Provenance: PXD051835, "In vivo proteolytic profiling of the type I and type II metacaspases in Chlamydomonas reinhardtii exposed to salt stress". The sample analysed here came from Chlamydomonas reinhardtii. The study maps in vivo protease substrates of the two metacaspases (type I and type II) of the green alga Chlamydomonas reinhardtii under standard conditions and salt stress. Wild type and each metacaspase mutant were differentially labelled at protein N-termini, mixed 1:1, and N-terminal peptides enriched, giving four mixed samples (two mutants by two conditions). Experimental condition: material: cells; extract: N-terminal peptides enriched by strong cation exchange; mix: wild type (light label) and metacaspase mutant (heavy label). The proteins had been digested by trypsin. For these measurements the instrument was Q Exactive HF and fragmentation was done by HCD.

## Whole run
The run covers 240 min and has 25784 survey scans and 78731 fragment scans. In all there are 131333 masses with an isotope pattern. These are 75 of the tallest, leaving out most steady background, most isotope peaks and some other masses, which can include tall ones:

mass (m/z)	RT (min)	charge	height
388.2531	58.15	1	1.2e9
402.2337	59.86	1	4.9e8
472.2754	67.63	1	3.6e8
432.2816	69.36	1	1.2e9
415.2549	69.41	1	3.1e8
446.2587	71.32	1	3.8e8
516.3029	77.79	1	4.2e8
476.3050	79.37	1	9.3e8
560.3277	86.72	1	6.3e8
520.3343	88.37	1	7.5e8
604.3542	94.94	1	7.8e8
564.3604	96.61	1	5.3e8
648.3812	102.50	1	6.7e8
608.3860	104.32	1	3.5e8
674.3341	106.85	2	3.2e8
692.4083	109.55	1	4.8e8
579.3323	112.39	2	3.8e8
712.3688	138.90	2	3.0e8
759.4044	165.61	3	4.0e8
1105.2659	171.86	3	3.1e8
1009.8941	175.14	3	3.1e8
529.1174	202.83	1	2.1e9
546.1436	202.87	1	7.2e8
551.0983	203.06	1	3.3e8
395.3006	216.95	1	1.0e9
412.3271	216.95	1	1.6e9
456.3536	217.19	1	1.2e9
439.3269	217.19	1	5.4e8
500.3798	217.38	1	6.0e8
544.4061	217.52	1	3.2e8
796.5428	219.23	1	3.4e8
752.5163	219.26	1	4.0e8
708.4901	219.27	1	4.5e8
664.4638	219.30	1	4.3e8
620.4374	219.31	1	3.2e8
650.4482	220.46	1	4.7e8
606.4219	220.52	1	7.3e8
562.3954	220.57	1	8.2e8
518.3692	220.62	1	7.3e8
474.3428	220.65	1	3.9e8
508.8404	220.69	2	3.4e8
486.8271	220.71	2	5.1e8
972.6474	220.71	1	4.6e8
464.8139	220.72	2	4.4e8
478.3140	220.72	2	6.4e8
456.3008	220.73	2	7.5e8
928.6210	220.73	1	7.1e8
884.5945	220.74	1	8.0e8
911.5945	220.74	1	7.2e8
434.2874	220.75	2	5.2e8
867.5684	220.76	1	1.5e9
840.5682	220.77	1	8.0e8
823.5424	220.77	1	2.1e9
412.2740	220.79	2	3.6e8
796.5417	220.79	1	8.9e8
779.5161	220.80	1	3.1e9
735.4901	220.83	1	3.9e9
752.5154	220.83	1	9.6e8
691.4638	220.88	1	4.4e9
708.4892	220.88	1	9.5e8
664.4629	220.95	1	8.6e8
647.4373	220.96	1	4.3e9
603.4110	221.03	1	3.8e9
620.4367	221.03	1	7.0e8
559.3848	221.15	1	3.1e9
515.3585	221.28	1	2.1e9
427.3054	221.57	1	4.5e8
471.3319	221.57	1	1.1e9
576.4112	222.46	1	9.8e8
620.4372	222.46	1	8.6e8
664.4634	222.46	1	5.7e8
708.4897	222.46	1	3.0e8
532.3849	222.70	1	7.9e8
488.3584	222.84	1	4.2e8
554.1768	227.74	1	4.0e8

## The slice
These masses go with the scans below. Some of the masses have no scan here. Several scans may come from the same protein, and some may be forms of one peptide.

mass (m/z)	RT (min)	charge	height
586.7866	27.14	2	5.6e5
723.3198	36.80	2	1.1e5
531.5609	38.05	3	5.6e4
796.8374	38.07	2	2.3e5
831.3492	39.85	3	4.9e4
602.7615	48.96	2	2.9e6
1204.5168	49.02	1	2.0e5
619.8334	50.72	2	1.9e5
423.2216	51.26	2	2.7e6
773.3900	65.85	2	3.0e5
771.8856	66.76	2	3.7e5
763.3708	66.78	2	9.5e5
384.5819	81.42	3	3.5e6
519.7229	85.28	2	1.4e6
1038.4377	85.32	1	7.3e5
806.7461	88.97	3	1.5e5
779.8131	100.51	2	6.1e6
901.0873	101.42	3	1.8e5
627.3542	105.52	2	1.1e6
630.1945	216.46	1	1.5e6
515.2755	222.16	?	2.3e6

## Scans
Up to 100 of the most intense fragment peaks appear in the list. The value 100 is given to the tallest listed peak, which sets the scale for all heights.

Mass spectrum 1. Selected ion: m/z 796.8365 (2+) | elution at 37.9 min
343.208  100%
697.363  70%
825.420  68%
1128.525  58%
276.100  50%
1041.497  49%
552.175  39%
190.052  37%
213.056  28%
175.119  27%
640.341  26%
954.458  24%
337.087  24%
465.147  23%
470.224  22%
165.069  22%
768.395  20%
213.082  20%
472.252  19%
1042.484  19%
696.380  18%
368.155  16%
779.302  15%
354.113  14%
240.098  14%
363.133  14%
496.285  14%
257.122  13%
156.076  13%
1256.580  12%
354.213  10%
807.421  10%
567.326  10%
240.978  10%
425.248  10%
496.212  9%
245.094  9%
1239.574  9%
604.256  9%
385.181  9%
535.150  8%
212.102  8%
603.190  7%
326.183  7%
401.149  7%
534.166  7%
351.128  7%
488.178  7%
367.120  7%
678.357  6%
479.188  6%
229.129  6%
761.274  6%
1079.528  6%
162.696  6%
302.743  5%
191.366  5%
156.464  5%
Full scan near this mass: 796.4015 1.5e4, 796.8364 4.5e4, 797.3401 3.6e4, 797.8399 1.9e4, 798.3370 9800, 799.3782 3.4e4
Call: (+42.01)-M(+15.99)M(+15.99)QSSEGAGPAEPAR - almost certain, 99%
Source protein: UspA domain-containing protein (CHLRE_13g565250v5, A0A2K3CZ86)
Peak identities: y1 175.119; b1 190.052; y2-NH3 229.129; internal M(+15.99)Q 276.100; y3-NH3 326.183; b2 337.087; y3 343.208; internal M(+15.99)QS 363.133; b3-CH4SO 401.149; b3 465.147; y4 472.252; b4-CH4SO 488.178; b4-H2O 534.166; b4-NH3 535.150; b4 552.175; y6 640.341; y7 697.363; b7-CH4SO 761.274; y8 768.395; y9 825.420; y10 954.458; y11 1041.497; y12 1128.525; y13-NH3 1239.574; y13 1256.580

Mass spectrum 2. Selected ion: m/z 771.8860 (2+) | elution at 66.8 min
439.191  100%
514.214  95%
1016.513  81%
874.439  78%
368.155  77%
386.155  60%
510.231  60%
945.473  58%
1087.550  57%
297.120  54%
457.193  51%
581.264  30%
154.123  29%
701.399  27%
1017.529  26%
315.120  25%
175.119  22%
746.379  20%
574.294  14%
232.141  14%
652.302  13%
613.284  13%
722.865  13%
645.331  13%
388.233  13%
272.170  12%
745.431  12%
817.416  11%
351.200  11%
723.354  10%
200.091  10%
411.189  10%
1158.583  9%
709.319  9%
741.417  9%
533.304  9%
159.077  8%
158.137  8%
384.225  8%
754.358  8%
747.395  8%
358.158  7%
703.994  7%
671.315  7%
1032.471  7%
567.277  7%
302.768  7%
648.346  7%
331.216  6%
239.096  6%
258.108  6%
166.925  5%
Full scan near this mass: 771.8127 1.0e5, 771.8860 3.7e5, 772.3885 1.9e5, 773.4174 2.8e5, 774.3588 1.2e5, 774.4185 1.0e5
Call: QGQAAAAAGATAGEGVGR - almost certain, 99%
Source protein: Uncharacterized protein (CHLRE_14g617050v5, A0A2K3CXN7)
Peak identities: y1 175.119; y2 232.141; internal AGE 258.108; b3-NH3 297.120; b4-NH3 368.155; y4 388.233; b5-NH3 439.191; b6-NH3 510.231; y6 574.294; b7-NH3 581.264; y7 645.331; b8-NH3 652.302; y8 746.379; y9 817.416; y10 874.439; y11 945.473; y12 1016.513; y13 1087.550; y14 1158.583

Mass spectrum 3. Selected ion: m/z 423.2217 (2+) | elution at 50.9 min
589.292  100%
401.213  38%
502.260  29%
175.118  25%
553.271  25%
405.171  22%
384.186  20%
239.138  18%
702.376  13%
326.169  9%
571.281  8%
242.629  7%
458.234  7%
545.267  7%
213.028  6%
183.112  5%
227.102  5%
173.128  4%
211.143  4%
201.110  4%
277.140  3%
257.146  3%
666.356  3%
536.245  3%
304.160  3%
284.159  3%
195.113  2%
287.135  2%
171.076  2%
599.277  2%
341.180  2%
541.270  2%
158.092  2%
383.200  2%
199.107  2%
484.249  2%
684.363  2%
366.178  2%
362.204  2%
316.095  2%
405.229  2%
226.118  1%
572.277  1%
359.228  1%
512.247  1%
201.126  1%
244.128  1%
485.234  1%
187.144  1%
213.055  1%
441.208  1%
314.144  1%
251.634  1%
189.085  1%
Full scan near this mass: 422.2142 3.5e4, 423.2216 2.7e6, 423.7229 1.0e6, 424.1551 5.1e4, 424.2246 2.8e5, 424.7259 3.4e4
Call: (+42.01)-TISTPER - almost certain, 99%
Source protein: Photosystem I P700 chlorophyll a apoprotein A1 (psaA, P12154)
Peak identities: y1-NH3 158.092; internal ST-H2O 171.076; y1 175.118; internal ST 189.085; internal TP 199.107; internal PE 227.102; b2-H2O 239.138; y4-H2O++ 242.629; y4++ 251.634; b2 257.146; y2-NH3 287.135; y2 304.160; b3-H2O 326.169; y3-H2O 383.200; y3-NH3 384.186; y3 401.213; y4-H2O 484.249; y4-NH3 485.234; y4 502.260; y5-H2O 571.281; y5 589.292; y6-H2O 684.363; y6 702.376

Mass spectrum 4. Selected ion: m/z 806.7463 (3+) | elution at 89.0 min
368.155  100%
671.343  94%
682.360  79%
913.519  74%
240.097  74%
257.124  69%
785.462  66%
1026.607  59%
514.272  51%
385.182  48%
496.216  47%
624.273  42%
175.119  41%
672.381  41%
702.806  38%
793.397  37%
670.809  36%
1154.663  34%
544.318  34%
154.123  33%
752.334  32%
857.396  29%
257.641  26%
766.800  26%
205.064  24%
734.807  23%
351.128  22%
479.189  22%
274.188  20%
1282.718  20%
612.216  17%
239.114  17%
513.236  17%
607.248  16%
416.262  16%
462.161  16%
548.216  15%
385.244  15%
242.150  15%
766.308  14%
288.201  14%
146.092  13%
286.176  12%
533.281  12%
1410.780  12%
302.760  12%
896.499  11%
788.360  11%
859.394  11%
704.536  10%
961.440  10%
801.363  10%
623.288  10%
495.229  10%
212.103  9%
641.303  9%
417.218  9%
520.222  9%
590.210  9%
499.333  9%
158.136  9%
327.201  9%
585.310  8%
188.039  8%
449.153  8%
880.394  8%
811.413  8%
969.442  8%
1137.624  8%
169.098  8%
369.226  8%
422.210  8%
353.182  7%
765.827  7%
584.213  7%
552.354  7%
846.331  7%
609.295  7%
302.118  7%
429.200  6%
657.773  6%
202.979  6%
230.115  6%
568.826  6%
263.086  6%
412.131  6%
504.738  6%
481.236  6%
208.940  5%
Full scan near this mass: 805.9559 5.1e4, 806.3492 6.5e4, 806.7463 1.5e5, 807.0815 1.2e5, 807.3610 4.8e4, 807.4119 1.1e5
Call: (-17.03)-QQQQQQQQQQQLQLQQQLR - almost certain, 99%
Source protein: AP2/ERF domain-containing protein (CHLRE_07g353500v5, A0A2K3DLG6)
Peak identities: y1 175.119; a2 212.103; b2 240.097; internal QL 242.150; internal QQ 257.124; y2 288.201; b3-NH3 351.128; b3 368.155; internal QQQ 385.182; y3 416.262; b4-NH3 479.189; b4 496.216; y4 544.318; b5-NH3 607.248; b5 624.273; y5 672.381; b6 752.334; y6 785.462; b7 880.394; y7-NH3 896.499; y7 913.519; y8 1026.607; y9-NH3 1137.624; y9 1154.663; y10 1282.718; y11 1410.780

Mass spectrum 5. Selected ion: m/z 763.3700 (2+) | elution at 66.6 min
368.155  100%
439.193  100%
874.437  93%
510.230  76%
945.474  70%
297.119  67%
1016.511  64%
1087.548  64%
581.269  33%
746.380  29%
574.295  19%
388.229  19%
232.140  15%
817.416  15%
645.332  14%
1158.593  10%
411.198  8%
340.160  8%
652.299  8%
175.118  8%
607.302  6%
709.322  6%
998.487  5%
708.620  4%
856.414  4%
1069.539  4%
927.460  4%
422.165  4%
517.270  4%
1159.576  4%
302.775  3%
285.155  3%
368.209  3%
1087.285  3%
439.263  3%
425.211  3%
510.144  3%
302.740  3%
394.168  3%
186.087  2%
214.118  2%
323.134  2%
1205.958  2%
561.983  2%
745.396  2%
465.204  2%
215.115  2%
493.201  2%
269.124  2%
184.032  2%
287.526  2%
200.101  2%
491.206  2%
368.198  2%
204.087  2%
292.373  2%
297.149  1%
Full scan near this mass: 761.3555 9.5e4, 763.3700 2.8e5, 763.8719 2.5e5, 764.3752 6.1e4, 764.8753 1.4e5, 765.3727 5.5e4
Relative to scan 2, the neutral mass is about 17.03 Da lighter. The peaks in common include that scan's y7, y8, y9, y10, y11, y12, y13 and y14.
Call: (-17.03)-QGQAAAAAGATAGEGVGR - almost certain, 99%
Source protein: Uncharacterized protein (CHLRE_14g617050v5, A0A2K3CXN7)
Peak identities: y1 175.118; internal GQ 186.087; internal QA 200.101; internal AAA 214.118; y2-NH3 215.115; y2 232.140; a3 269.124; internal AAAA 285.155; b3 297.119; a4 340.160; b4 368.155; y4 388.229; a5 411.198; b5-NH3 422.165; b5 439.193; b6-NH3 493.201; b6 510.230; y5 517.270; y6 574.295; b7 581.269; y7 645.332; b8 652.299; b9 709.322; y8 746.380; y9 817.416; y10 874.437; y11-H2O 927.460; y11 945.474; y12 1016.511; y13-H2O 1069.539; y13 1087.548; y14 1158.593

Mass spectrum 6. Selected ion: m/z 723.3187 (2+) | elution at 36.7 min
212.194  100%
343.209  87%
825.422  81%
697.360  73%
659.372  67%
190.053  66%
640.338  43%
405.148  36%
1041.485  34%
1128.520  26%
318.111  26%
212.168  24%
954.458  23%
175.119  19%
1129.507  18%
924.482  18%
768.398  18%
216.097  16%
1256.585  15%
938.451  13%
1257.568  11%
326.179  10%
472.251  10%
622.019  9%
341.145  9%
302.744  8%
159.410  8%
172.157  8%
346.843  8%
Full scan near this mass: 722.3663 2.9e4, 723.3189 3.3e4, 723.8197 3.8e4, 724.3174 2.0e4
Relative to scan 1, the neutral mass is about 147.04 Da lighter. The peaks in common include that scan's y6, y7, y8, y9, y10, y11, y12 and y13. Shifted by that mass: that scan's b3 to 318.111 (b2 here), b4 to 405.148 (b3 here).
Call: (+42.01)-M(+15.99)QSSEGAGPAEPAR - almost certain, 99%
Source protein: UspA domain-containing protein (CHLRE_13g565250v5, A0A2K3CZ86)
Peak identities: y1 175.119; b1 190.053; internal QS 216.097; b2 318.111; y3-NH3 326.179; b3-CH4SO 341.145; y3 343.209; b3 405.148; y4 472.251; y6 640.338; y7 697.360; y8 768.398; y9 825.422; y10 954.458; y11 1041.485; y12 1128.520; y13 1256.585

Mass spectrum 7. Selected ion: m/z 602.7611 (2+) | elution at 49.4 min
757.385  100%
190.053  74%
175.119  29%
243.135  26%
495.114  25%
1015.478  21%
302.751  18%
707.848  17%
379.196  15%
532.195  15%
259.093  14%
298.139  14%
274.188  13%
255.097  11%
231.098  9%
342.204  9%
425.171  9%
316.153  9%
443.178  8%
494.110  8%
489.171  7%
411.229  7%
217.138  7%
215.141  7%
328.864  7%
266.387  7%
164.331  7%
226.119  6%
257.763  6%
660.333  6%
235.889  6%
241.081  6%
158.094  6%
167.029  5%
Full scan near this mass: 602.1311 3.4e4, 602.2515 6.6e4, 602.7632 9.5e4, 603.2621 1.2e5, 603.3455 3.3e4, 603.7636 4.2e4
Call: (+42.01)-M(+15.99)EEPGAEEVR - almost certain, 98%
Source protein: Intraflagellar transport protein component IFT52 (Q944U2)
Peak identities: y1-NH3 158.094; y1 175.119; b1 190.053; internal PGA 226.119; internal EE-CO 231.098; internal EE-H2O 241.081; b2-CH4SO 255.097; internal EE 259.093; y2 274.188; y7++ 379.196; y6 660.333; y7 757.385; y9 1015.478

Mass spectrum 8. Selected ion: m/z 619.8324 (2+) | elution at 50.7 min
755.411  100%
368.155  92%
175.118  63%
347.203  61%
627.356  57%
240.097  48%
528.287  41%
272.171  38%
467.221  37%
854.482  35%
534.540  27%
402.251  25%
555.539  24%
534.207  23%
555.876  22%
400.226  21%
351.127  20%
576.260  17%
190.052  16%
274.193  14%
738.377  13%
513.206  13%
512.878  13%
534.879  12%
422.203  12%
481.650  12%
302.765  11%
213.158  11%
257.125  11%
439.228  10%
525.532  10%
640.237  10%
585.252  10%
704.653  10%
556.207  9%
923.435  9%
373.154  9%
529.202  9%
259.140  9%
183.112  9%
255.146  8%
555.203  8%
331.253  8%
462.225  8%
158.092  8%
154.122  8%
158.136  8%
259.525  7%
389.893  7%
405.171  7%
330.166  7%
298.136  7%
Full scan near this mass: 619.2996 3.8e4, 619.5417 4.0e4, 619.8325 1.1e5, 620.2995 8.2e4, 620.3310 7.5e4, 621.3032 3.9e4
Call: QQQVQVQQPR - almost certain, 99%
Source protein: Uncharacterized protein (CHLRE_07g344900v5, A0A2K3DKV6)
Peak identities: y1-NH3 158.092; y1 175.118; b2-NH3 240.097; y2-NH3 255.146; b2 257.125; y2 272.171; b3-NH3 368.155; y3 400.226; b4-NH3 467.221; y4 528.287; y5 627.356; y6 755.411; y7 854.482

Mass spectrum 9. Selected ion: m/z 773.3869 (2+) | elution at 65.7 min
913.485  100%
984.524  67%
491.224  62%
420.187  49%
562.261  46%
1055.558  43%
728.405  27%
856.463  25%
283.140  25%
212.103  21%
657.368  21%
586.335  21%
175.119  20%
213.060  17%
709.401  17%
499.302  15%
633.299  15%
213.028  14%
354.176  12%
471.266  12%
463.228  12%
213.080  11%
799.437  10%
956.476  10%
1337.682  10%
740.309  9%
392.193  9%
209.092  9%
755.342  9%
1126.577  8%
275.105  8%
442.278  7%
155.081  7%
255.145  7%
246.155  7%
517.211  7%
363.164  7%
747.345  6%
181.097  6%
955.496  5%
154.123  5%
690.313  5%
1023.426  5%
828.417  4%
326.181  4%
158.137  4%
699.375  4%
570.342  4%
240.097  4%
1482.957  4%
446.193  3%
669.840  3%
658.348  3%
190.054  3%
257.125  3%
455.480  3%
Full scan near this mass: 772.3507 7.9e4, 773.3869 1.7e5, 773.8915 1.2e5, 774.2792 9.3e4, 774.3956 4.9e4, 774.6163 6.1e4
Call: (-17.03)-QPPGGAAAGGAAASGPVAR - almost certain, 99%
Source protein: Uncharacterized protein (CHLRE_14g617050v5, A0A2K3CXN7)
Peak identities: internal PG 155.081; y1 175.119; a2 181.097; b2 209.092; internal PGG 212.103; y2 246.155; internal GGAA 257.125; internal PGGA 283.140; internal PGGAA 354.176; b4 363.164; a5 392.193; b5 420.187; y4 442.278; a6 463.228; b6 491.224; y5 499.302; b7 562.261; y6 586.335; b8 633.299; y7 657.368; b9 690.313; y8 728.405; b10 747.345; y9 799.437; y10 856.463; y11 913.485; y12 984.524; y13 1055.558; y17 1337.682

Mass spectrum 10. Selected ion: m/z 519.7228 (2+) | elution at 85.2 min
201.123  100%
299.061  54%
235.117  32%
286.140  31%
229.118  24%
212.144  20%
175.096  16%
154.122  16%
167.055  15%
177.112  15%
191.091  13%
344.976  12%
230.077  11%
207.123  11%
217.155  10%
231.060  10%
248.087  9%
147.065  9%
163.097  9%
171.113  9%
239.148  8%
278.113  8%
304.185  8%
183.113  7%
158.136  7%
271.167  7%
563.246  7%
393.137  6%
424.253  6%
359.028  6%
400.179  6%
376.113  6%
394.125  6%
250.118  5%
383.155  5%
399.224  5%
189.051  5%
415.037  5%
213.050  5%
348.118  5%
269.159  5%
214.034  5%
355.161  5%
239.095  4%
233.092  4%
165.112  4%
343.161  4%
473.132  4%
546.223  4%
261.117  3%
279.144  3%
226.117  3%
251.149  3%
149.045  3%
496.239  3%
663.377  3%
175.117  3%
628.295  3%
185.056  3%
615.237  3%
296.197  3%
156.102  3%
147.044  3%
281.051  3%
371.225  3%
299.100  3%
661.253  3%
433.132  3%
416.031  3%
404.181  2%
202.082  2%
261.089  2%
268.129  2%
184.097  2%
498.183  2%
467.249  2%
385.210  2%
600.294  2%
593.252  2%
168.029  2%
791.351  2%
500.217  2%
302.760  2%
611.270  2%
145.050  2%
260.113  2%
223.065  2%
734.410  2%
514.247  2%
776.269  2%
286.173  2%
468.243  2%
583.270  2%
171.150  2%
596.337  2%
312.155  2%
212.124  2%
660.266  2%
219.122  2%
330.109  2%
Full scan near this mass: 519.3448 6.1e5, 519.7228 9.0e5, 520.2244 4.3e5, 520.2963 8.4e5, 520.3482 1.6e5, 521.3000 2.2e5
Call: DLGLDNYND - almost certain, 98%
Source protein: Armadillo repeat-containing protein 6 (CHLRE_07g343850v5, A0A2K3DKS4)
Peak identities: a2 201.123; b2 229.118; y2-H2O 230.077; y2-NH3 231.060; y2 248.087; b3-H2O 268.129; b3 286.140; internal LDN 343.161; a4 371.225; y3-H2O 393.137; y3-NH3 394.125; b4 399.224; internal GLDN 400.179; b5-H2O 496.239; b5 514.247; a6 600.294; b6-NH3 611.270; b6 628.295; b7 791.351

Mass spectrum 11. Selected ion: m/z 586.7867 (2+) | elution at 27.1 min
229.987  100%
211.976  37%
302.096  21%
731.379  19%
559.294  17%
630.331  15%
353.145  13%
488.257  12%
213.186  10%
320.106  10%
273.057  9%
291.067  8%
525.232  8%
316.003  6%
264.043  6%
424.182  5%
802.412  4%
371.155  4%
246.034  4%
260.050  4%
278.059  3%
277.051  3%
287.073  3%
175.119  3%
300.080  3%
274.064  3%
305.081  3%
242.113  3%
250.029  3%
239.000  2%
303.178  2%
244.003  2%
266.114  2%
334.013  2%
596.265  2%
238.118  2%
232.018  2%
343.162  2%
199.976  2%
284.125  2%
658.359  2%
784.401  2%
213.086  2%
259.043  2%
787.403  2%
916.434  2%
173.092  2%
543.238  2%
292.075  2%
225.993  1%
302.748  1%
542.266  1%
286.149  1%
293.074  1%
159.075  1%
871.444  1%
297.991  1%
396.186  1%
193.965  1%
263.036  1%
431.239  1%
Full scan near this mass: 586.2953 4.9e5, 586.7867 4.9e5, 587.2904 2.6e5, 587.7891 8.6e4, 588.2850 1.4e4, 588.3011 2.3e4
Call: (-17.03)-QTASATAAGQQR - almost certain, 99%
Source protein: Uncharacterized protein (CHLRE_02g086600v5, A8I8N5)
Peak identities: y1 175.119; b2 213.086; b3-H2O 266.114; b3 284.125; y2-NH3 286.149; y2 303.178; a4 343.162; b4-H2O 353.145; b4 371.155; b5-H2O 424.182; y3 431.239; y4 488.257; b6-H2O 525.232; y5-NH3 542.266; b6 543.238; y5 559.294; b7-H2O 596.265; y6 630.331; y7 731.379; y8-H2O 784.401; y8 802.412; y9-H2O 871.444

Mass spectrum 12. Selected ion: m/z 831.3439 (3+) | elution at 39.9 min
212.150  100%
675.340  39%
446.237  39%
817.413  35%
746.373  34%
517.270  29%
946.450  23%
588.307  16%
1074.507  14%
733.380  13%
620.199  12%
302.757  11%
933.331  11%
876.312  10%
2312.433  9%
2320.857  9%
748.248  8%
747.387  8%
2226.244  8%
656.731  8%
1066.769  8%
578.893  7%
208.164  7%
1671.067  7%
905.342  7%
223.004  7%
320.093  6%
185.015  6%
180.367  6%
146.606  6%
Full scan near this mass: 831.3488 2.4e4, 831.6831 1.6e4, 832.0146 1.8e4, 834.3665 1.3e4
Call: M(+15.99)DGGGGEQQGGGGEGGAGAEAASAAPSSR - highly likely, 90%
Source protein: Polymerase beta nucleotidyltransferase (MUT68, A0FEN2)
Peak identities: b3 320.093; y4 446.237; y5 517.270; y6 588.307; b7 620.199; y7 675.340; y8 746.373; b8 748.248; y9 817.413; b9 876.312; a10 905.342; b10 933.331; y10 946.450; y12 1074.507

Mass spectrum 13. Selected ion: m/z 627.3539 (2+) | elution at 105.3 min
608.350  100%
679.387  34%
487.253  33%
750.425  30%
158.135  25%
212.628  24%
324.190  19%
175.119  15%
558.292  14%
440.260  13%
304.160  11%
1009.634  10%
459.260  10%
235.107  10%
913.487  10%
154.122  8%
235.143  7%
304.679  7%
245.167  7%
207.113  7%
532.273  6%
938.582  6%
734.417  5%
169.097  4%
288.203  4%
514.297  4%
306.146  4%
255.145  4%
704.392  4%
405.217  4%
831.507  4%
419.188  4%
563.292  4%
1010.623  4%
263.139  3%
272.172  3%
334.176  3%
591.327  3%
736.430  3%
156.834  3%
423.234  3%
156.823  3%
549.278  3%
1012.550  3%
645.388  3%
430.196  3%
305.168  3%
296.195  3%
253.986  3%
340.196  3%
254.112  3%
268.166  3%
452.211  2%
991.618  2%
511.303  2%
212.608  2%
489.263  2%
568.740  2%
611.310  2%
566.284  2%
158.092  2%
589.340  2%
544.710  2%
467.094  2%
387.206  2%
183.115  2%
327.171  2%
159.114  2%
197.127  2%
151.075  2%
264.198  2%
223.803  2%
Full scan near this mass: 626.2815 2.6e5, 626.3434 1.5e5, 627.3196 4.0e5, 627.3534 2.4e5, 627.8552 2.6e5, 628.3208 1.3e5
Call: QIVYAAPAPAPR - almost certain, 99%
Source protein: Uncharacterized protein (CHLRE_07g344900v5, A0A2K3DKV6)
Peak identities: y1-NH3 158.092; internal AP 169.097; y1 175.119; internal YA-CO 207.113; internal YA 235.107; internal VY-CO 235.143; y2-NH3 255.145; internal VY 263.139; y2 272.172; y6++ 304.679; internal YAA 306.146; b3-NH3 324.190; internal VYA 334.176; y7++ 340.196; y4-NH3 423.234; y4 440.260; b4-NH3 487.253; y5 511.303; b5-NH3 558.292; y6-NH3 591.327; y6 608.350; y7 679.387; y8 750.425; y9 913.487; y10 1012.550

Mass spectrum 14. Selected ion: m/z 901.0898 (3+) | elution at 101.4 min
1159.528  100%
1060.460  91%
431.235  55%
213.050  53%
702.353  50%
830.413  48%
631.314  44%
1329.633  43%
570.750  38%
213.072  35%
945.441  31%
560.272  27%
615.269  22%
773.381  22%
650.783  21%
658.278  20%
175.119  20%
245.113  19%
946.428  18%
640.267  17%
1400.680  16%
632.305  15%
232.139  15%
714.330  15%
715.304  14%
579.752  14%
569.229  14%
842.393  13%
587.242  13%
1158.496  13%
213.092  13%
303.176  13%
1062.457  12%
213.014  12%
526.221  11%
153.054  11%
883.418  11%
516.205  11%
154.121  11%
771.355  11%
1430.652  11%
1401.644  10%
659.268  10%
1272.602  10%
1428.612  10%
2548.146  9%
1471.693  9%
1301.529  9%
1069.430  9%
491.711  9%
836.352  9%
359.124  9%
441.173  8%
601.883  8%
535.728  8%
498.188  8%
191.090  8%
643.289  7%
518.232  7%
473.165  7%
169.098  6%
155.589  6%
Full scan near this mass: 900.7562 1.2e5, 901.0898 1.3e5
Call: ASGGDAGAAGPSTSAAAAGIVDDGAAAEGAAGR at M+1 - almost certain, 99%
Source protein: Polymerase beta nucleotidyltransferase (MUT68, A0FEN2)
Peak identities: y1 175.119; y2 232.139; y3 303.176; y5 431.235; b6-H2O 441.173; b7-H2O 498.188; b7 516.205; y6 560.272; b8-H2O 569.229; b8 587.242; y7 631.314; b9-H2O 640.267; b9 658.278; y8 702.353; b10 715.304; y9 773.381; y10 830.413; y20-NH3++ 842.393; y11 945.441; y12 1060.460; b15 1158.496; y13 1159.528; y14 1272.602; y15 1329.633; y16 1400.680; b19 1428.612; y17 1471.693

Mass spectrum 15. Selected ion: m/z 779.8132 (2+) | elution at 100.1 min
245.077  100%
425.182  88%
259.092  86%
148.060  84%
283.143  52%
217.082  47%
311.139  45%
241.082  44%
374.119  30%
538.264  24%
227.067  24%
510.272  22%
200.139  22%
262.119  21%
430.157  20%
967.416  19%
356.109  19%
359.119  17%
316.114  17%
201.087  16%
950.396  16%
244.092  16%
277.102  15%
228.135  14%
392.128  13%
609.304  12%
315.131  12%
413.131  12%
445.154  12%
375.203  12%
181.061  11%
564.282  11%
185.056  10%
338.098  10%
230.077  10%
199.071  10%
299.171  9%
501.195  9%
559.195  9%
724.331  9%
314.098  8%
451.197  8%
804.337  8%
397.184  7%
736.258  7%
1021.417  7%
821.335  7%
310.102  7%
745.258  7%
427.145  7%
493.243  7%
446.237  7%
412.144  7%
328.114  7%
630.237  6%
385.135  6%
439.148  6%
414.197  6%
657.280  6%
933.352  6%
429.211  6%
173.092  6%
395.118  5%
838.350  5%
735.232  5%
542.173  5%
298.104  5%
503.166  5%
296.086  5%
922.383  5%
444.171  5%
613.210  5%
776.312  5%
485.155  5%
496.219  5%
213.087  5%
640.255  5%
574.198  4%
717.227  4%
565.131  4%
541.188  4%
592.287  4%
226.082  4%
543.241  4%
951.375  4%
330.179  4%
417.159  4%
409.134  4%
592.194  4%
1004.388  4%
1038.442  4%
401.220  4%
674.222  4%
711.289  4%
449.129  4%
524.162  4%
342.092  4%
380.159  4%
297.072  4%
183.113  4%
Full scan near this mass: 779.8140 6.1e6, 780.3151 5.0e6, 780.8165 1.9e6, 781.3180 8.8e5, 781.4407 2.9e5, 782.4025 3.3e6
Call: YFNIADNEAEDEE - almost certain, 99%
Source protein: Large ribosomal subunit protein eL22 (CHLRE_07g357850v5, A8JI94)
Peak identities: y1 148.060; y2-H2O 259.092; y2 277.102; a2 283.143; internal AED-H2O 298.104; internal NIA 299.171; b2 311.139; internal NEA 315.131; internal AED 316.114; internal DNE 359.119; y3-H2O 374.119; internal FNI 375.203; y3 392.128; a3 397.184; internal NIAD 414.197; b3 425.182; internal ADNE 430.157; internal NEAE 444.171; internal EAED 445.154; internal FNIA 446.237; y4-H2O 503.166; a4 510.272; b4 538.264; y5-H2O 574.198; b5 609.304; b6 724.331; b8-NH3 950.396; b8 967.416; b9-NH3 1021.417; b9 1038.442

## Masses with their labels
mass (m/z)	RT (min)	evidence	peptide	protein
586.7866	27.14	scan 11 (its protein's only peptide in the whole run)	(-17.03)-QTASATAAGQQR	Uncharacterized protein (A8I8N5) (rests on one peptide)
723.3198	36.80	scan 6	(+42.01)-M(+15.99)QSSEGAGPAEPAR	UspA domain-containing protein (A0A2K3CZ86)
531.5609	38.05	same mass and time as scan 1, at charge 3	(+42.01)-M(+15.99)M(+15.99)QSSEGAGPAEPAR	UspA domain-containing protein (A0A2K3CZ86)
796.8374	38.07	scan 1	(+42.01)-M(+15.99)M(+15.99)QSSEGAGPAEPAR	UspA domain-containing protein (A0A2K3CZ86)
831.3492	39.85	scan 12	M(+15.99)DGGGGEQQGGGGEGGAGAEAASAAPSSR	MUT68
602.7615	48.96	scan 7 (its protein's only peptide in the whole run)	(+42.01)-M(+15.99)EEPGAEEVR	Intraflagellar transport protein component IFT52 (Q944U2) (rests on one peptide)
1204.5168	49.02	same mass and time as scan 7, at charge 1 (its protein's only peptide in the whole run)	(+42.01)-M(+15.99)EEPGAEEVR	Intraflagellar transport protein component IFT52 (Q944U2) (rests on one peptide)
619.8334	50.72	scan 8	QQQVQVQQPR	Uncharacterized protein (A0A2K3DKV6)
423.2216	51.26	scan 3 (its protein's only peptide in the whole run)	(+42.01)-TISTPER	psaA (rests on one peptide)
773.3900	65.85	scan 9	(-17.03)-QPPGGAAAGGAAASGPVAR	Uncharacterized protein (A0A2K3CXN7)
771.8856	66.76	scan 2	QGQAAAAAGATAGEGVGR	Uncharacterized protein (A0A2K3CXN7)
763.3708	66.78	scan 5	(-17.03)-QGQAAAAAGATAGEGVGR	Uncharacterized protein (A0A2K3CXN7)
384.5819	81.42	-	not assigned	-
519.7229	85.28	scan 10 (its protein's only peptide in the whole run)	DLGLDNYND	Armadillo repeat-containing protein 6 (A0A2K3DKS4) (rests on one peptide)
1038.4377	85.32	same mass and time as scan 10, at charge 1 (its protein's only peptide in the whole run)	DLGLDNYND	Armadillo repeat-containing protein 6 (A0A2K3DKS4) (rests on one peptide)
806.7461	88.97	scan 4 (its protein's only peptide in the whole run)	(-17.03)-QQQQQQQQQQQLQLQQQLR	AP2/ERF domain-containing protein (A0A2K3DLG6) (rests on one peptide)
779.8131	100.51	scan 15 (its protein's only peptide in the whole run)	YFNIADNEAEDEE	Large ribosomal subunit protein eL22 (A8JI94) (rests on one peptide)
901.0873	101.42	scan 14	ASGGDAGAAGPSTSAAAAGIVDDGAAAEGAAGR at M+1	MUT68
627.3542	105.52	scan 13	QIVYAAPAPAPR	Uncharacterized protein (A0A2K3DKV6)
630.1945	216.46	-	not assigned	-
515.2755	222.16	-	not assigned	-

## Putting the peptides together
- Scans 1 and 6: 2 peptides of UspA domain-containing protein (CHLRE_13g565250v5, A0A2K3CZ86). These scans cover residues 1-15 of its 223 residues.
- Scans 2, 5 and 9: 2 peptides of Uncharacterized protein (CHLRE_14g617050v5, A0A2K3CXN7). These scans cover residues 448-465 and 1054-1072 of its 2298 residues.
- Scans 8 and 13: 2 peptides of Uncharacterized protein (CHLRE_07g344900v5, A0A2K3DKV6). These scans cover residues 180-191 and 199-208 of its 399 residues.
- Scans 12 and 14: 2 peptides of Polymerase beta nucleotidyltransferase (MUT68, A0FEN2). These scans cover residues 800-832 and 858-886 of its 924 residues.